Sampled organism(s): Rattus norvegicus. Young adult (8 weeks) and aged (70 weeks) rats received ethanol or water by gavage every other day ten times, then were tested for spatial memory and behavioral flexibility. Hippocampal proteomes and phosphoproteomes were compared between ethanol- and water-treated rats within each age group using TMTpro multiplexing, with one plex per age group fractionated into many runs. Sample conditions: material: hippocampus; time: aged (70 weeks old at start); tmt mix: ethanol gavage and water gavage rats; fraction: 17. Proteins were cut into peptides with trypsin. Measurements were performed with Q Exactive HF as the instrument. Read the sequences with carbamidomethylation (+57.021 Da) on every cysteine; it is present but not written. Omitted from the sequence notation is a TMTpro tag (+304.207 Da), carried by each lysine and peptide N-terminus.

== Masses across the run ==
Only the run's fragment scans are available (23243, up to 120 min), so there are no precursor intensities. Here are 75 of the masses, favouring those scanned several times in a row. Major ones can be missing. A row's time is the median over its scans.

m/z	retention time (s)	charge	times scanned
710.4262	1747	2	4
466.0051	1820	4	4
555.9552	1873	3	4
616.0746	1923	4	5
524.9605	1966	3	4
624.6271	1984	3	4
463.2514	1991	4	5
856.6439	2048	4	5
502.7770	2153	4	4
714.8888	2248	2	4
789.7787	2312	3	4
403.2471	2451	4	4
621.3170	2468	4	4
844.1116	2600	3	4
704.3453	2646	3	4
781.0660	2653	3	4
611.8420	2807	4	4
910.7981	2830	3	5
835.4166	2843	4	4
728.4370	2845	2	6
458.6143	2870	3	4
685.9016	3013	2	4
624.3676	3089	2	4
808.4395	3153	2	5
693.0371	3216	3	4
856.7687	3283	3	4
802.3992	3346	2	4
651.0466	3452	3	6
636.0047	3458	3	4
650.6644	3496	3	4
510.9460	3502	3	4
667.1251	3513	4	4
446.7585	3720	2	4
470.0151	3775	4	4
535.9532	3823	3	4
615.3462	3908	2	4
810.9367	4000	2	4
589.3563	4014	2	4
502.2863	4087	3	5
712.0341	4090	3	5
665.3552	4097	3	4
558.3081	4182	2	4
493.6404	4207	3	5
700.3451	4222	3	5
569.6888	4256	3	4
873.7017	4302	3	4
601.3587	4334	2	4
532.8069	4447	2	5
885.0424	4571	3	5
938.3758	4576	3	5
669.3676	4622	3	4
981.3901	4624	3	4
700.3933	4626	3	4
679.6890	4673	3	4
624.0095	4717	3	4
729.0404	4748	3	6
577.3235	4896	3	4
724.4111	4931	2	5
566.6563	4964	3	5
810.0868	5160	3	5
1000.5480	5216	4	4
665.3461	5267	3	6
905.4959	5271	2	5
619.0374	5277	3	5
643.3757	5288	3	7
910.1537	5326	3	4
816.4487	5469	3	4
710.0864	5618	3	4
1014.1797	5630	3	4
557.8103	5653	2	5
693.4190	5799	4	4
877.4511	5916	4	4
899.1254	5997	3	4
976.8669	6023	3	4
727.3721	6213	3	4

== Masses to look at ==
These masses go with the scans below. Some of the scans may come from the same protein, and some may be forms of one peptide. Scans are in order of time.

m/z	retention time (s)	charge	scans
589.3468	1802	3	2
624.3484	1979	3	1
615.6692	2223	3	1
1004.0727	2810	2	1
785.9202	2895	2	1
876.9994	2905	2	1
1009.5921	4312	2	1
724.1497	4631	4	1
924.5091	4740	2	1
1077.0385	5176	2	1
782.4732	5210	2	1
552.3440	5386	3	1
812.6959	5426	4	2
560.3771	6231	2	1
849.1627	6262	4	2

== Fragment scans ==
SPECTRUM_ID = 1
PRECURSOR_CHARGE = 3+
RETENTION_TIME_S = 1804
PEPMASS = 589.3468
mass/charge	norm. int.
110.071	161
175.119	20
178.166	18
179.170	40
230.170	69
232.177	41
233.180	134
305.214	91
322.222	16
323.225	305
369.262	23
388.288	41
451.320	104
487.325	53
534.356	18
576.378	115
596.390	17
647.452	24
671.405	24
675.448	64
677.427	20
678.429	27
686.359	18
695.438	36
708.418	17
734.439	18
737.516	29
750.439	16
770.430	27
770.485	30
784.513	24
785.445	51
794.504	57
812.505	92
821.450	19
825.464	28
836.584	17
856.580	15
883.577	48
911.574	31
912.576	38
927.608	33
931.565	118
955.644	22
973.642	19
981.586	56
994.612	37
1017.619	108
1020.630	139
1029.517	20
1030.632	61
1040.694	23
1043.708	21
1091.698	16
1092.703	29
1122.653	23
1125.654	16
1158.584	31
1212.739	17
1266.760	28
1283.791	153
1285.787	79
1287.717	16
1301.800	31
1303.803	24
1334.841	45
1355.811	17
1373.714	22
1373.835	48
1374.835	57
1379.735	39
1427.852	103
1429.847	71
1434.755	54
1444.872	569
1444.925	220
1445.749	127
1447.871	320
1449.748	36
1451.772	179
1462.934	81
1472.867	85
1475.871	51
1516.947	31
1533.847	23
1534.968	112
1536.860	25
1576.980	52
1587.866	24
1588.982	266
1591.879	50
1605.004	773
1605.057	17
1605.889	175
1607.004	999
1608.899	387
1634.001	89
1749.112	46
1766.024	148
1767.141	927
Marked peaks: {"1766.024": "prec", "451.320": "y1", "305.214": "tag ion", "981.586": "b3", "785.445": "y4", "737.516": "b1", "671.405": "y3", "369.262": "b1++", "1029.517": "y6"}
Candidates, best first:
* KEDNGYK | probable, 90%

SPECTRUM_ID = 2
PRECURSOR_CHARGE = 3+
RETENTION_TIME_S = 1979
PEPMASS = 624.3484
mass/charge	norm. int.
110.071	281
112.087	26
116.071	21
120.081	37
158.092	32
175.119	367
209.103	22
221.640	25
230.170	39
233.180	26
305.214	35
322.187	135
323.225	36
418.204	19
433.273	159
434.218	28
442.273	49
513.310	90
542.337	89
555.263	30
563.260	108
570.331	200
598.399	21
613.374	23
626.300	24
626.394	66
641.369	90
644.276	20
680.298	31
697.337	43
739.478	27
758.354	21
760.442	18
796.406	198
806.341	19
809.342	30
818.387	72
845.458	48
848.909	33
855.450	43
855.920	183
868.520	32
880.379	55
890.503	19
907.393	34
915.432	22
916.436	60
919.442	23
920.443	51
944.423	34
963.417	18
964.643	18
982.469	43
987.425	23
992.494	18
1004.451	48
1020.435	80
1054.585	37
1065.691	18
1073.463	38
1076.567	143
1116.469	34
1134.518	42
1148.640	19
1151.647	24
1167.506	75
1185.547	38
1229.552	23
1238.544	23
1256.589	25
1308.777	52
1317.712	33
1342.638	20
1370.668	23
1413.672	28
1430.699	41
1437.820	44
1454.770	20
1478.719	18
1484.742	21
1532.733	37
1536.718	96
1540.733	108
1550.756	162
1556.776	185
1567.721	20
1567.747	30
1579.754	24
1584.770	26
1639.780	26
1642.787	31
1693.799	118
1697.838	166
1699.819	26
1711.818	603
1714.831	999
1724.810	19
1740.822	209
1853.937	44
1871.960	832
Marked peaks: {"175.119": "y1", "563.260": "y4", "1308.777": "b6", "1437.820": "b7", "1134.518": "y9", "305.214": "tag ion", "907.393": "y7", "158.092": "y1-NH3", "434.218": "y3", "112.087": "R-NH3 immonium", "806.341": "y6", "964.643": "b3", "1065.691": "b4"}
Candidates, best first:
* KNLTQDEMQR | probable, 90%
Likely co-fragmented peptide: QHAFGM[Oxidation]AENEDFR (3+, m/z 624.63): y2 322.187, b2 570.331, b3 641.369, y5 680.298, y6 809.342, b5 845.458, y7 880.379, b6 992.494

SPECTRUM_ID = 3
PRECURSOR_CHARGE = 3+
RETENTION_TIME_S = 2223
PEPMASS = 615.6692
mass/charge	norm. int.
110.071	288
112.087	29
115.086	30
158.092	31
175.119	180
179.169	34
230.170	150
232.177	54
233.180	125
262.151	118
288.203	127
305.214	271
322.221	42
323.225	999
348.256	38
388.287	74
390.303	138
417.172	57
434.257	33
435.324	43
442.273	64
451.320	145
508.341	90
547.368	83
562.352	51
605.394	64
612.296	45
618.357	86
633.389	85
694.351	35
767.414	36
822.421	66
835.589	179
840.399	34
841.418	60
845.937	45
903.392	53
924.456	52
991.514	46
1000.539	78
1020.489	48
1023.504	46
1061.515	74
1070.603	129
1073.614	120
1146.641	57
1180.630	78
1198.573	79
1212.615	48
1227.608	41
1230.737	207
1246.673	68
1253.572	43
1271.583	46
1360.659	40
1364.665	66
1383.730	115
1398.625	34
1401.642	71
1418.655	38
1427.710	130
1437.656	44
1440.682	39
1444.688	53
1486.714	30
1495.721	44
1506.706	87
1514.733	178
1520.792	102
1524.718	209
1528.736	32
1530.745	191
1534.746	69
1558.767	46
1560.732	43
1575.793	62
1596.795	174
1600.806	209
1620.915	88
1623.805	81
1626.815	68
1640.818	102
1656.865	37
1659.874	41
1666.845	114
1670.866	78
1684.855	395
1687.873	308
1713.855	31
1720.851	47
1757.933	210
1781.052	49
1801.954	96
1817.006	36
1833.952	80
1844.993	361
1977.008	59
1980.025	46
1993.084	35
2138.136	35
Marked peaks: -
Candidates, best first: unidentified

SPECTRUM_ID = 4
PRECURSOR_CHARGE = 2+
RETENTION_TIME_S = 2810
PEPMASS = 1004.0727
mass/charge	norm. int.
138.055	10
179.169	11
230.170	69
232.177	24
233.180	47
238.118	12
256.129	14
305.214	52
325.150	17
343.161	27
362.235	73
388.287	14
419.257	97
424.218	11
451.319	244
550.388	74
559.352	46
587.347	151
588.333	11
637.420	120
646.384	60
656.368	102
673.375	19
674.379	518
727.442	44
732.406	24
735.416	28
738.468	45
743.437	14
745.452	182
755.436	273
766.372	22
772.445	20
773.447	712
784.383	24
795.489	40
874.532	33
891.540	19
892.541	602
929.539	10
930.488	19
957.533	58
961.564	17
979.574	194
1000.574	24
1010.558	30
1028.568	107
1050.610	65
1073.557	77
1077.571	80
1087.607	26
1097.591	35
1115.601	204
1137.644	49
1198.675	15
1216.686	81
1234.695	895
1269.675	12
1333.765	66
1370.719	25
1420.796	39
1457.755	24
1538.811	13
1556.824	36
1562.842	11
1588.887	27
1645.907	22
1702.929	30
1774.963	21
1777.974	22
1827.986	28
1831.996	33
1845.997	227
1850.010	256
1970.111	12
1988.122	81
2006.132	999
Marked peaks: {"1234.695": "y10", "773.447": "b6", "892.541": "y6", "674.379": "b5", "755.436": "b6-H2O", "451.319": "y1", "1115.601": "b10", "979.574": "y7", "745.452": "a6", "587.347": "b4", "637.420": "y3", "1028.568": "b9", "656.368": "b5-H2O", "419.257": "b2", "1216.686": "y10-H2O", "550.388": "y2", "362.235": "b1", "1333.765": "y11", "1050.610": "y8", "646.384": "a5", "957.533": "b8", "305.214": "tag ion", "1137.644": "y9", "559.352": "a4", "738.468": "y4", "795.489": "y5", "1420.796": "y12", "1556.824": "b15", "1097.591": "b10-H2O", "874.532": "y6-H2O", "1010.558": "b9-H2O", "343.161": "internal PSAS", "1588.887": "y14", "1087.607": "a10", "1370.719": "b13", "1457.755": "b14", "1000.574": "a9", "1645.907": "y15", "961.564": "y7-H2O", "256.129": "internal PAS", "1538.811": "b15-H2O", "238.118": "internal PAS-H2O", "1269.675": "b12", "929.539": "a8"}
Candidates, best first:
* GGPASVPSASPGTSVK | secure, 99%

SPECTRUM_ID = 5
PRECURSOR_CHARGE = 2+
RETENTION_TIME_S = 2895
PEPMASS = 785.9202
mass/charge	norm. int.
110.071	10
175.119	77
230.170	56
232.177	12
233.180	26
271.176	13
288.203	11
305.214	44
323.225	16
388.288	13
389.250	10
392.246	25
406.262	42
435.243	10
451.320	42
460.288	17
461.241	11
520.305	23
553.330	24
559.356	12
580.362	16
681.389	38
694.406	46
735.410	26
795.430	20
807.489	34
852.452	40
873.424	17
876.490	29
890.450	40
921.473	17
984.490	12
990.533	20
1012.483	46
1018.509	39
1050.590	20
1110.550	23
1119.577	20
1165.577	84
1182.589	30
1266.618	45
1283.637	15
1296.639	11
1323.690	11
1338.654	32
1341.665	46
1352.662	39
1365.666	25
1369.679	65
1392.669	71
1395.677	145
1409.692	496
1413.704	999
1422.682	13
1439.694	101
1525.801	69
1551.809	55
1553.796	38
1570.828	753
Marked peaks: {"1570.828": "prec", "1165.577": "y10", "175.119": "y1", "1012.483": "b6", "1266.618": "b9-NH3", "305.214": "tag ion", "406.262": "b1", "852.452": "b5", "890.450": "y8", "1018.509": "y9", "681.389": "b3", "1182.589": "b8", "553.330": "b2", "795.430": "b4", "460.288": "y4", "873.424": "y8-NH3", "1283.637": "b9", "271.176": "y2-NH3", "559.356": "y5", "984.490": "a6", "288.203": "y2", "389.250": "y3"}
Candidates, best first:
* TFQNGCVATLR | secure, 99%

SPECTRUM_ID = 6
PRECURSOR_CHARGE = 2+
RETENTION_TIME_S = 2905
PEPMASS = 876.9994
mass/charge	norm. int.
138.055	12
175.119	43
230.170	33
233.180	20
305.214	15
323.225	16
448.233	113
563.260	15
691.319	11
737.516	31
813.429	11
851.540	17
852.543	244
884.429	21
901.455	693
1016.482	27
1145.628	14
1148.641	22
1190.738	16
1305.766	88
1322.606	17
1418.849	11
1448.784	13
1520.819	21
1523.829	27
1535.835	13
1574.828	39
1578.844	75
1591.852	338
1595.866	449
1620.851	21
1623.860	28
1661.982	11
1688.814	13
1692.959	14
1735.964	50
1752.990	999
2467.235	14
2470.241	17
Marked peaks: {"1752.990": "prec", "901.455": "y7", "852.543": "b2", "448.233": "y3", "1305.766": "b6", "175.119": "y1", "737.516": "b1", "1016.482": "y8", "884.429": "y7-NH3", "1190.738": "b5", "305.214": "tag ion", "563.260": "y4", "1418.849": "b7", "691.319": "y5"}
Candidates, best first:
* KDPLQDICR | secure, 99%

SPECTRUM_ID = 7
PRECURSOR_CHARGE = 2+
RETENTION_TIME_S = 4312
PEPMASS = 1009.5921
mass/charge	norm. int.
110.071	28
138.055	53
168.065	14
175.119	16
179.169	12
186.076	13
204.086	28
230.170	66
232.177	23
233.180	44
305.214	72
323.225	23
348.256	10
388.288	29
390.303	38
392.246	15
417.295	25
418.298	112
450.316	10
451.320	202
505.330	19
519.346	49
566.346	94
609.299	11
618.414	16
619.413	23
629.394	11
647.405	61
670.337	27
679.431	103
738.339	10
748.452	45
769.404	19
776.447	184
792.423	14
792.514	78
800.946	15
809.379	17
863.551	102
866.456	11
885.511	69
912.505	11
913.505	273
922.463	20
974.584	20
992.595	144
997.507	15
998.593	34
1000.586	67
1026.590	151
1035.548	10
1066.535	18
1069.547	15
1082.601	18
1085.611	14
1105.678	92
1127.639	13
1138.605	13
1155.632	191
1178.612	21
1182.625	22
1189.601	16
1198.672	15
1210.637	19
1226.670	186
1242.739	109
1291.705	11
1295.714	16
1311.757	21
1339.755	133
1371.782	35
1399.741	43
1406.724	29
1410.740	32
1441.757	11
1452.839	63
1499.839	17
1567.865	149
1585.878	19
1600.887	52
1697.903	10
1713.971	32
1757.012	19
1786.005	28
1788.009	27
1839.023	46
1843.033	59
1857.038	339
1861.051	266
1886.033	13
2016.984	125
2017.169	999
Marked peaks: {"913.505": "b5", "451.320": "y1", "1155.632": "b7", "1226.670": "b8", "776.447": "b4", "1026.590": "b6", "1567.865": "b11", "992.595": "y6", "1339.755": "b9", "418.298": "b1", "1242.739": "y8", "679.431": "y3", "863.551": "y5", "566.346": "y2", "1105.678": "y7", "792.514": "y4", "305.214": "tag ion", "885.511": "a5", "1000.586": "prec-H2O++", "1452.839": "b10", "647.405": "b3", "1600.887": "y11", "519.346": "b2", "748.452": "a4", "390.303": "a1", "1371.782": "y9", "998.593": "a6", "110.071": "H immonium", "619.413": "a3", "1311.757": "a9", "974.584": "y6-H2O", "1499.839": "y10", "800.946": "y11++", "1198.672": "a8", "1138.605": "b7-NH3", "1127.639": "a7", "629.394": "b3-H2O"}
Candidates, best first:
* LTQEHIEALLDK | secure, 99%

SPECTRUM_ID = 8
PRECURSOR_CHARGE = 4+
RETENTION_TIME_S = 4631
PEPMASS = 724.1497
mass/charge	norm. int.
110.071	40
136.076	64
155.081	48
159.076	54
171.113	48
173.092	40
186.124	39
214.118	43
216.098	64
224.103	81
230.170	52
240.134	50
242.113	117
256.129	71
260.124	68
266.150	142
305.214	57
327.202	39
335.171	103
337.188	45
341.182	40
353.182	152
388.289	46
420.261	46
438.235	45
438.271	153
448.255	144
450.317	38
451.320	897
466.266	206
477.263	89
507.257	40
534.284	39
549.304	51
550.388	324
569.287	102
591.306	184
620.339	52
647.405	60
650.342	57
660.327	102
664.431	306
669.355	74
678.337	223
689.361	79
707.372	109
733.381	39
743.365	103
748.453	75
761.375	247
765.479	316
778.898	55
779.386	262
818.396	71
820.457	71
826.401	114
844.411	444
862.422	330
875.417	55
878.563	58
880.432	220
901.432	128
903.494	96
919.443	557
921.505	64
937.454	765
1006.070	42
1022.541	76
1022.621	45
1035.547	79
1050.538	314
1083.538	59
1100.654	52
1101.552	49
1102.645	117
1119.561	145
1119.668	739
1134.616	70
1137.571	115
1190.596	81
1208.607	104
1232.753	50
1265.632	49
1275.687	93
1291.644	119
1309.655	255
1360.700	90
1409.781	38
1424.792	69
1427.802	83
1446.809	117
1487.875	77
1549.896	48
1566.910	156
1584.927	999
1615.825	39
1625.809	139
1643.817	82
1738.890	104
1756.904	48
Marked peaks: {"1584.927": "y13", "451.320": "y1", "937.454": "b8", "1119.668": "y8", "919.443": "b8-H2O", "862.422": "b7-H2O", "550.388": "y2", "765.479": "y4", "1050.538": "b9", "664.431": "y3", "779.386": "b6", "1309.655": "b12", "761.375": "b6-H2O", "678.337": "b5", "880.432": "b7", "466.266": "internal PPASL", "591.306": "b4", "1566.910": "y13-H2O", "353.182": "internal PPAS", "1119.561": "b10-H2O", "266.150": "internal PPA", "1291.644": "b12-H2O", "1102.645": "y8-NH3", "242.113": "internal PGS", "1137.571": "b10", "1208.607": "b11", "660.327": "b5-H2O", "477.263": "b2", "1643.817": "b16-H2O", "1190.596": "b11-H2O", "224.103": "internal PGS-H2O", "1487.875": "y12", "1022.541": "a9", "748.453": "y4-NH3", "256.129": "internal PAS", "260.124": "internal TTG", "216.098": "internal TN", "647.405": "y3-NH3", "878.563": "y5", "305.214": "tag ion", "650.342": "a5", "159.076": "internal TG", "1232.753": "y9", "1756.904": "b17-H2O", "171.113": "internal GL", "155.081": "internal PG", "1022.621": "y7", "214.118": "internal NV", "173.092": "internal AT", "186.124": "internal NV-CO", "534.284": "b3"}
Candidates, best first:
* GDGGSTTGLSATPPASLPGSLTNVK | secure, 99%

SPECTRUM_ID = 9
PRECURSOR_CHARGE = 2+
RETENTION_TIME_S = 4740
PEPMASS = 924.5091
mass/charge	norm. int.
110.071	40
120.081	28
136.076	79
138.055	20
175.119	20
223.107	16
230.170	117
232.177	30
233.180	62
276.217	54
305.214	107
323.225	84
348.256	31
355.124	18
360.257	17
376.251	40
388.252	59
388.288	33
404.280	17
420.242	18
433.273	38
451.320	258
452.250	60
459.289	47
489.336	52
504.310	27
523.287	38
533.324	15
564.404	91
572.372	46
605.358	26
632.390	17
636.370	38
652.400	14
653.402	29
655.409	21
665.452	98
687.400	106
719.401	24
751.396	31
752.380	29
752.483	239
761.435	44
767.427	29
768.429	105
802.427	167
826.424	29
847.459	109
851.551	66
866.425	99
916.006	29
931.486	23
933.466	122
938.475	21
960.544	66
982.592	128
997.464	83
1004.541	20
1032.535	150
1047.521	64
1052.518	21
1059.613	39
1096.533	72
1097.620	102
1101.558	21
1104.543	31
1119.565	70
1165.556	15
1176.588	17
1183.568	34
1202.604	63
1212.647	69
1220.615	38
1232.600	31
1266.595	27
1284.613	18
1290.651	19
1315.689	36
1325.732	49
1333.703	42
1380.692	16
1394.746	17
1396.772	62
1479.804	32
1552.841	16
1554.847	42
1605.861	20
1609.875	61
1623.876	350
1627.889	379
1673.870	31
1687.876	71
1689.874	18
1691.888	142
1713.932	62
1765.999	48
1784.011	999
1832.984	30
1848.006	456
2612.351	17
Marked peaks: {"1848.006": "prec", "451.320": "y1", "752.483": "y4", "802.427": "b5-CH4SO", "1032.535": "b7-CH4SO", "982.592": "y6", "933.466": "b6-CH4SO", "305.214": "tag ion", "687.400": "b4-CH4SO", "1097.620": "y7", "866.425": "b5", "665.452": "y3", "564.404": "y2", "997.464": "b6", "1096.533": "b7", "1119.565": "b8-CH4SO", "1212.647": "y8", "851.551": "y5", "1396.772": "y10", "452.250": "b1", "1325.732": "y9", "459.289": "b2-CH4SO", "572.372": "b3-CH4SO", "1333.703": "b10-CH4SO", "523.287": "b2", "636.370": "b3", "1220.615": "b9-CH4SO", "1183.568": "b8", "751.396": "b4", "1266.595": "b9-H2O", "1284.613": "b9", "1165.556": "b8-H2O"}
Candidates, best first:
* M[Oxidation]ALDDMVSTLK | secure, 99%

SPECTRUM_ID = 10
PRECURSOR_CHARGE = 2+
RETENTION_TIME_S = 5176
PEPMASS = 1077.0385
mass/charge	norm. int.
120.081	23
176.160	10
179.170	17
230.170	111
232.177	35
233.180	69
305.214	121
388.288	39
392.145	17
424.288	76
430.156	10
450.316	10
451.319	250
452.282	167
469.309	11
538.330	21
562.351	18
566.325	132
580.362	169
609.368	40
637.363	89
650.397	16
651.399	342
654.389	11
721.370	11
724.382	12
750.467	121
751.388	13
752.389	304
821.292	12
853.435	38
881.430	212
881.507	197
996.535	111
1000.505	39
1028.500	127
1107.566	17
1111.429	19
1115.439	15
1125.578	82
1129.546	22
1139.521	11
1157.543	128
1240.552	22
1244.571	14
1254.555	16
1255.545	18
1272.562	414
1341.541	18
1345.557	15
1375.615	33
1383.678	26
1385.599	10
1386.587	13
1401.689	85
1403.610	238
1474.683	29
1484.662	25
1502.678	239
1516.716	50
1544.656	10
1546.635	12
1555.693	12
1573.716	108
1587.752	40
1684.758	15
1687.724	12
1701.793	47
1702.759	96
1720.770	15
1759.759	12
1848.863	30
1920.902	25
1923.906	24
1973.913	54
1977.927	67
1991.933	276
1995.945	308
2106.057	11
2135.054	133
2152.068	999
Marked peaks: {"1272.562": "b8", "651.399": "y3", "752.389": "b4", "451.319": "y1", "1502.678": "b10", "1403.610": "b9", "881.430": "b5", "881.507": "y5", "580.362": "y2", "452.282": "b1", "566.325": "b2", "1157.543": "b7", "1028.500": "b6", "305.214": "tag ion", "750.467": "y4", "996.535": "y6", "1573.716": "b11", "1702.759": "b12", "637.363": "b3", "1401.689": "y9", "1125.578": "y7", "424.288": "a1", "1516.716": "y10", "1701.793": "y12", "1587.752": "y11", "609.368": "a3", "1000.505": "a6", "853.435": "a5", "1375.615": "a9", "1474.683": "a10", "1383.678": "y9-H2O", "1484.662": "b10-H2O", "120.081": "F immonium", "1129.546": "a7", "538.330": "a2", "1255.545": "b8-NH3", "562.351": "y2-H2O", "392.145": "internal DEF", "1107.566": "y7-H2O", "1254.555": "b8-H2O", "1684.758": "b12-H2O", "1244.571": "a8", "1386.587": "b9-NH3", "1555.693": "b11-H2O", "1385.599": "b9-H2O", "430.156": "internal NADE"}
Candidates, best first:
* FNADEFEDMVAEK | secure, 99%

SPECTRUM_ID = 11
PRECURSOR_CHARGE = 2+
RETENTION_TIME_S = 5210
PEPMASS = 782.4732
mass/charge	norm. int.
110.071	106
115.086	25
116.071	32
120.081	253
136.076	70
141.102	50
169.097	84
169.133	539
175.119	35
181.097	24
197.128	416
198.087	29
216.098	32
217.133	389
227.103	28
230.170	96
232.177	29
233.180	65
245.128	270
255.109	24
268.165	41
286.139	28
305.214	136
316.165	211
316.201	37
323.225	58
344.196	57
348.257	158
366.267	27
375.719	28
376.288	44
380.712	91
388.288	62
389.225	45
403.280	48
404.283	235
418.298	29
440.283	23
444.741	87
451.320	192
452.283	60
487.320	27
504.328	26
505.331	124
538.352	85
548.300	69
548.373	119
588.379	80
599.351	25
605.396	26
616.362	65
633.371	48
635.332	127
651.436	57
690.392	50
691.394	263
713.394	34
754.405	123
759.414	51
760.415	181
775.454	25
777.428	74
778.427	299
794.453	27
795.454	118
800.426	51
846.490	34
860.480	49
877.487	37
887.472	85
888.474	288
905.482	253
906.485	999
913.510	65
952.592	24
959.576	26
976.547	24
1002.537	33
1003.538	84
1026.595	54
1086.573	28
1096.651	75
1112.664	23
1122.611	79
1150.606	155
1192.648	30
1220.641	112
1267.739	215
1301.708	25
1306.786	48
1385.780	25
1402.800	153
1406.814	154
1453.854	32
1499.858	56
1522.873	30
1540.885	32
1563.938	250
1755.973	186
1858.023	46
Marked peaks: {"120.081": "F immonium", "1563.938": "prec", "451.320": "y1", "305.214": "tag ion", "538.352": "y2", "913.510": "b5", "452.283": "b1", "651.436": "y3", "1026.595": "b6", "800.426": "b4", "713.394": "b3", "599.351": "b2", "1112.664": "y7"}
Candidates, best first:
* FFNSLLSK | probable, 85%

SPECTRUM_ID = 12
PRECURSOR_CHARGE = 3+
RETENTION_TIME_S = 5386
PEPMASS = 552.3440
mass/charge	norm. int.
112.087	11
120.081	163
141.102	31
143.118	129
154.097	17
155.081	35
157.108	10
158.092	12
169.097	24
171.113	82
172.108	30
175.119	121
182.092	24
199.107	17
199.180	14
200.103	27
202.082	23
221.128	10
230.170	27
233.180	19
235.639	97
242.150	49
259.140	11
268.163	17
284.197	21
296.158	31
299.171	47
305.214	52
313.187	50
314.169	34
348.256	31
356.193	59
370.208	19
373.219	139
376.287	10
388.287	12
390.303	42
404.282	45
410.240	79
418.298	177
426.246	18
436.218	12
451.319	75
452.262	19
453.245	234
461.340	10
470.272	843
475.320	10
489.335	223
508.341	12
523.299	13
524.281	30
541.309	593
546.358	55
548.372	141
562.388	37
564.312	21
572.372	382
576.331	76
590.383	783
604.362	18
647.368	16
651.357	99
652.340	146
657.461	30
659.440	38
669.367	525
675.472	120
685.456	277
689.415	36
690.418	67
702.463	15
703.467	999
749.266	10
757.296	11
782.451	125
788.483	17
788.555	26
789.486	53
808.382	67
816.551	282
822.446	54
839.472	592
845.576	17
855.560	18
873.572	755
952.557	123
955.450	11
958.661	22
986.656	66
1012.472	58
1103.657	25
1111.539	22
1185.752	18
Marked peaks: {"703.467": "b4", "470.272": "y4", "590.383": "b3", "873.572": "b6", "541.309": "y5", "839.472": "y8", "669.367": "y6", "572.372": "b3-H2O", "816.551": "b5", "685.456": "b4-H2O", "453.245": "y4-NH3", "489.335": "b2", "418.298": "b1", "652.340": "y6-NH3", "373.219": "y3", "143.118": "internal LG-CO", "782.451": "y7", "952.557": "y9", "175.119": "y1", "675.472": "a4", "651.357": "y6-H2O", "235.639": "y4++", "171.113": "internal LG", "410.240": "internal LQAP", "986.656": "b7", "356.193": "y3-NH3", "822.446": "y8-NH3", "305.214": "tag ion", "313.187": "internal LQA", "242.150": "internal LQ", "299.171": "internal GLQ", "390.303": "a1", "562.388": "a3", "141.102": "internal AP-CO", "296.158": "internal PPT", "172.108": "internal QA-CO", "524.281": "y5-NH3", "200.103": "internal QA", "788.555": "a5", "169.097": "internal AP", "958.661": "a7", "284.197": "internal LLG", "370.208": "internal GLQA", "452.262": "y4-H2O", "1185.752": "b9", "855.560": "b6-H2O", "199.107": "internal PT", "845.576": "a6", "523.299": "y5-H2O", "158.092": "y1-NH3", "112.087": "R-NH3 immonium", "259.140": "y2-NH3", "461.340": "a2", "157.108": "y1-H2O"}
Candidates, best first:
* LATLLGLQAPPTR | secure, 99%

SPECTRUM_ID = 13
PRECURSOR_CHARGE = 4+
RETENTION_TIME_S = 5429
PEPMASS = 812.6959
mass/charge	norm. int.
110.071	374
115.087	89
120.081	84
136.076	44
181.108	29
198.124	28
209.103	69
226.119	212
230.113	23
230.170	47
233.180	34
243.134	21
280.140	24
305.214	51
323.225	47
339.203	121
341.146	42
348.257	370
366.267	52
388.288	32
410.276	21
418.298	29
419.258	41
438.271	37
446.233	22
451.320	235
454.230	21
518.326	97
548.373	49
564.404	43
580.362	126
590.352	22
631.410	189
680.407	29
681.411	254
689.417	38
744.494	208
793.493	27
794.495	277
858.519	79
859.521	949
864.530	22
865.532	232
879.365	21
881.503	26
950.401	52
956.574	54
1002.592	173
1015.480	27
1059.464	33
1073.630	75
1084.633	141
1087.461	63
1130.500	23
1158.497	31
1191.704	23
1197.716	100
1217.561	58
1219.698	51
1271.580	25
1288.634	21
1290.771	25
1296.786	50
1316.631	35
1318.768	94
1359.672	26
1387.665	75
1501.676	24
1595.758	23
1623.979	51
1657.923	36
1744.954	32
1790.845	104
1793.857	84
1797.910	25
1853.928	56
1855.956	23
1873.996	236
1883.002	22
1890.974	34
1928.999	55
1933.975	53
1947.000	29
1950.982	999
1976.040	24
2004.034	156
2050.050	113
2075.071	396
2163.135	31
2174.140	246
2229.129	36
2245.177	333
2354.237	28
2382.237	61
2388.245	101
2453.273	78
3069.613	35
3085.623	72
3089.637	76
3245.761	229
Marked peaks: -
Candidates, best first: no peptide assigned

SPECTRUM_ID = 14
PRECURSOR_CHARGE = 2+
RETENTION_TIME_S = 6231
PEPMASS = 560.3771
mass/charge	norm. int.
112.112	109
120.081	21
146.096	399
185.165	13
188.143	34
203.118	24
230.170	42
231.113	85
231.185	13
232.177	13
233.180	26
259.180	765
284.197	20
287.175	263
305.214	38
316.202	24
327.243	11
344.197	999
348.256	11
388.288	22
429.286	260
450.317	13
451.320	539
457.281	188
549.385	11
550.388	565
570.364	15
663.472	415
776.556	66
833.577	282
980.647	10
Marked peaks: -
Candidates, best first: no peptide assigned

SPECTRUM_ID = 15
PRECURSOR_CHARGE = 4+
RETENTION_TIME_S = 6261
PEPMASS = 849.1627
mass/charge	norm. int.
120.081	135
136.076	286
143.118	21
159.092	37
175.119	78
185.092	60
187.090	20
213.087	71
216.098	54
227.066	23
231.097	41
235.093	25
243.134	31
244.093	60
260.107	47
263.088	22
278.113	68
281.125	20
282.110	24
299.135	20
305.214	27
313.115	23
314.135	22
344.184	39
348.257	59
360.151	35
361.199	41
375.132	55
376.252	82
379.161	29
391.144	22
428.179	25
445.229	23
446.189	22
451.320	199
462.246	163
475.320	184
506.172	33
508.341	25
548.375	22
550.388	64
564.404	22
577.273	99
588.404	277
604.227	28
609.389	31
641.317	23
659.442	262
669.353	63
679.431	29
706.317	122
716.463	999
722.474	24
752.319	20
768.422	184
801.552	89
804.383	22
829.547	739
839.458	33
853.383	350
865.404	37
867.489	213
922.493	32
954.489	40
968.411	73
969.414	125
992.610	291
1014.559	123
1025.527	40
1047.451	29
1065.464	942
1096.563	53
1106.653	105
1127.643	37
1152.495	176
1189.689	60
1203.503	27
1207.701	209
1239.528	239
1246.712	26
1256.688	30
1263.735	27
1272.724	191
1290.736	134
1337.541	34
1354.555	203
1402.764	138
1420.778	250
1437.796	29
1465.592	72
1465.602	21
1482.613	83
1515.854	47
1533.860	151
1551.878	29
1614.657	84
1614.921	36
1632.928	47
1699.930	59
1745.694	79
Marked peaks: {"716.463": "b5", "1065.464": "y8", "829.547": "b6", "853.383": "y6", "992.610": "b7", "136.076": "Y immonium", "588.404": "b3", "659.442": "b4", "1239.528": "y10", "1207.701": "b9", "1354.555": "y11", "475.320": "b2", "1152.495": "y9", "462.246": "y3", "1533.860": "b12-NH3", "120.081": "F immonium", "1290.736": "b10-H2O", "706.317": "y5", "1106.653": "b8", "577.273": "y4", "801.552": "a6", "1482.613": "y12", "376.252": "b1", "175.119": "y1", "968.411": "y7", "1465.592": "y12-NH3", "213.087": "internal PD", "278.113": "internal YN", "1189.689": "b9-H2O", "244.093": "internal QD", "185.092": "internal SP", "348.257": "a1", "375.132": "internal MQD", "216.098": "internal NT", "260.107": "internal MQ", "1632.928": "b13-NH3", "361.199": "y2", "231.097": "internal TE", "344.184": "internal TEL", "159.092": "W immonium", "506.172": "internal MMQD", "243.134": "internal EL", "1437.796": "b11", "379.161": "internal YNT", "1047.451": "y8-H2O", "604.227": "internal PDFED", "305.214": "tag ion", "235.093": "internal MM-CO", "445.229": "internal TTEL", "446.189": "internal NTTE", "391.144": "internal MMQ", "263.088": "internal MM"}
Candidates, best first:
* AVLAGIYNTTELVMMQDSSPDFEDTWR | secure, 99%

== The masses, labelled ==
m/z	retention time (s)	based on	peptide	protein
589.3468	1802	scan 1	KEDNGYK	Pgm2l1
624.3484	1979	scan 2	KNLTQDEMQR	Eif3a
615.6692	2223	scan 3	no label	-
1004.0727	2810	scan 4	GGPASVPSASPGTSVK	Dync1li2
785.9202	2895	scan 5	TFQNGCVATLR	Pgm2l1
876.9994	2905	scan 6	KDPLQDICR	Pgm2l1
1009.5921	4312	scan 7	LTQEHIEALLDK	Braf
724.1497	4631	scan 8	GDGGSTTGLSATPPASLPGSLTNVK	Braf
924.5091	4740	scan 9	M[Oxidation]ALDDMVSTLK	Cct3
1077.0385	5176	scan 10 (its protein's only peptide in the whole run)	FNADEFEDMVAEK	Rpl10 (rests on one peptide)
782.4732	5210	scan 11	FFNSLLSK	Dync1li2 (or a close relative)
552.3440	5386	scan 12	LATLLGLQAPPTR	Eif3a
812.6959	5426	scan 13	no label	-
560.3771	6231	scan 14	no label	-
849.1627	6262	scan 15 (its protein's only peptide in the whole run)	AVLAGIYNTTELVMMQDSSPDFEDTWR	Coq9 (rests on one peptide)

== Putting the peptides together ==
- Scans 1, 5 and 6: 3 peptides of RCG40012, isoform CRA_a (Pgm2l1, A6I6M0). These scans cover residues 179-185, 229-237 and 557-567 of its 621 residues.
- Scans 2 and 12: 2 peptides of Eukaryotic translation initiation factor 3 subunit A (Eif3a, Q1JU68). These scans cover residues 308-317 and 355-367 of its 1354 residues.
- Scans 4 and 11: 2 peptides of Cytoplasmic dynein 1 light intermediate chain 2 (Dync1li2, Q62698). These scans cover residues 384-399 and 418-425 of its 497 residues. 1 of the peptides could also come from a close relative.
- Scans 7 and 8: 2 peptides of non-specific serine/threonine protein kinase (Braf, A0A8I6AFV6). These scans cover residues 72-83 and 417-441 of its 804 residues.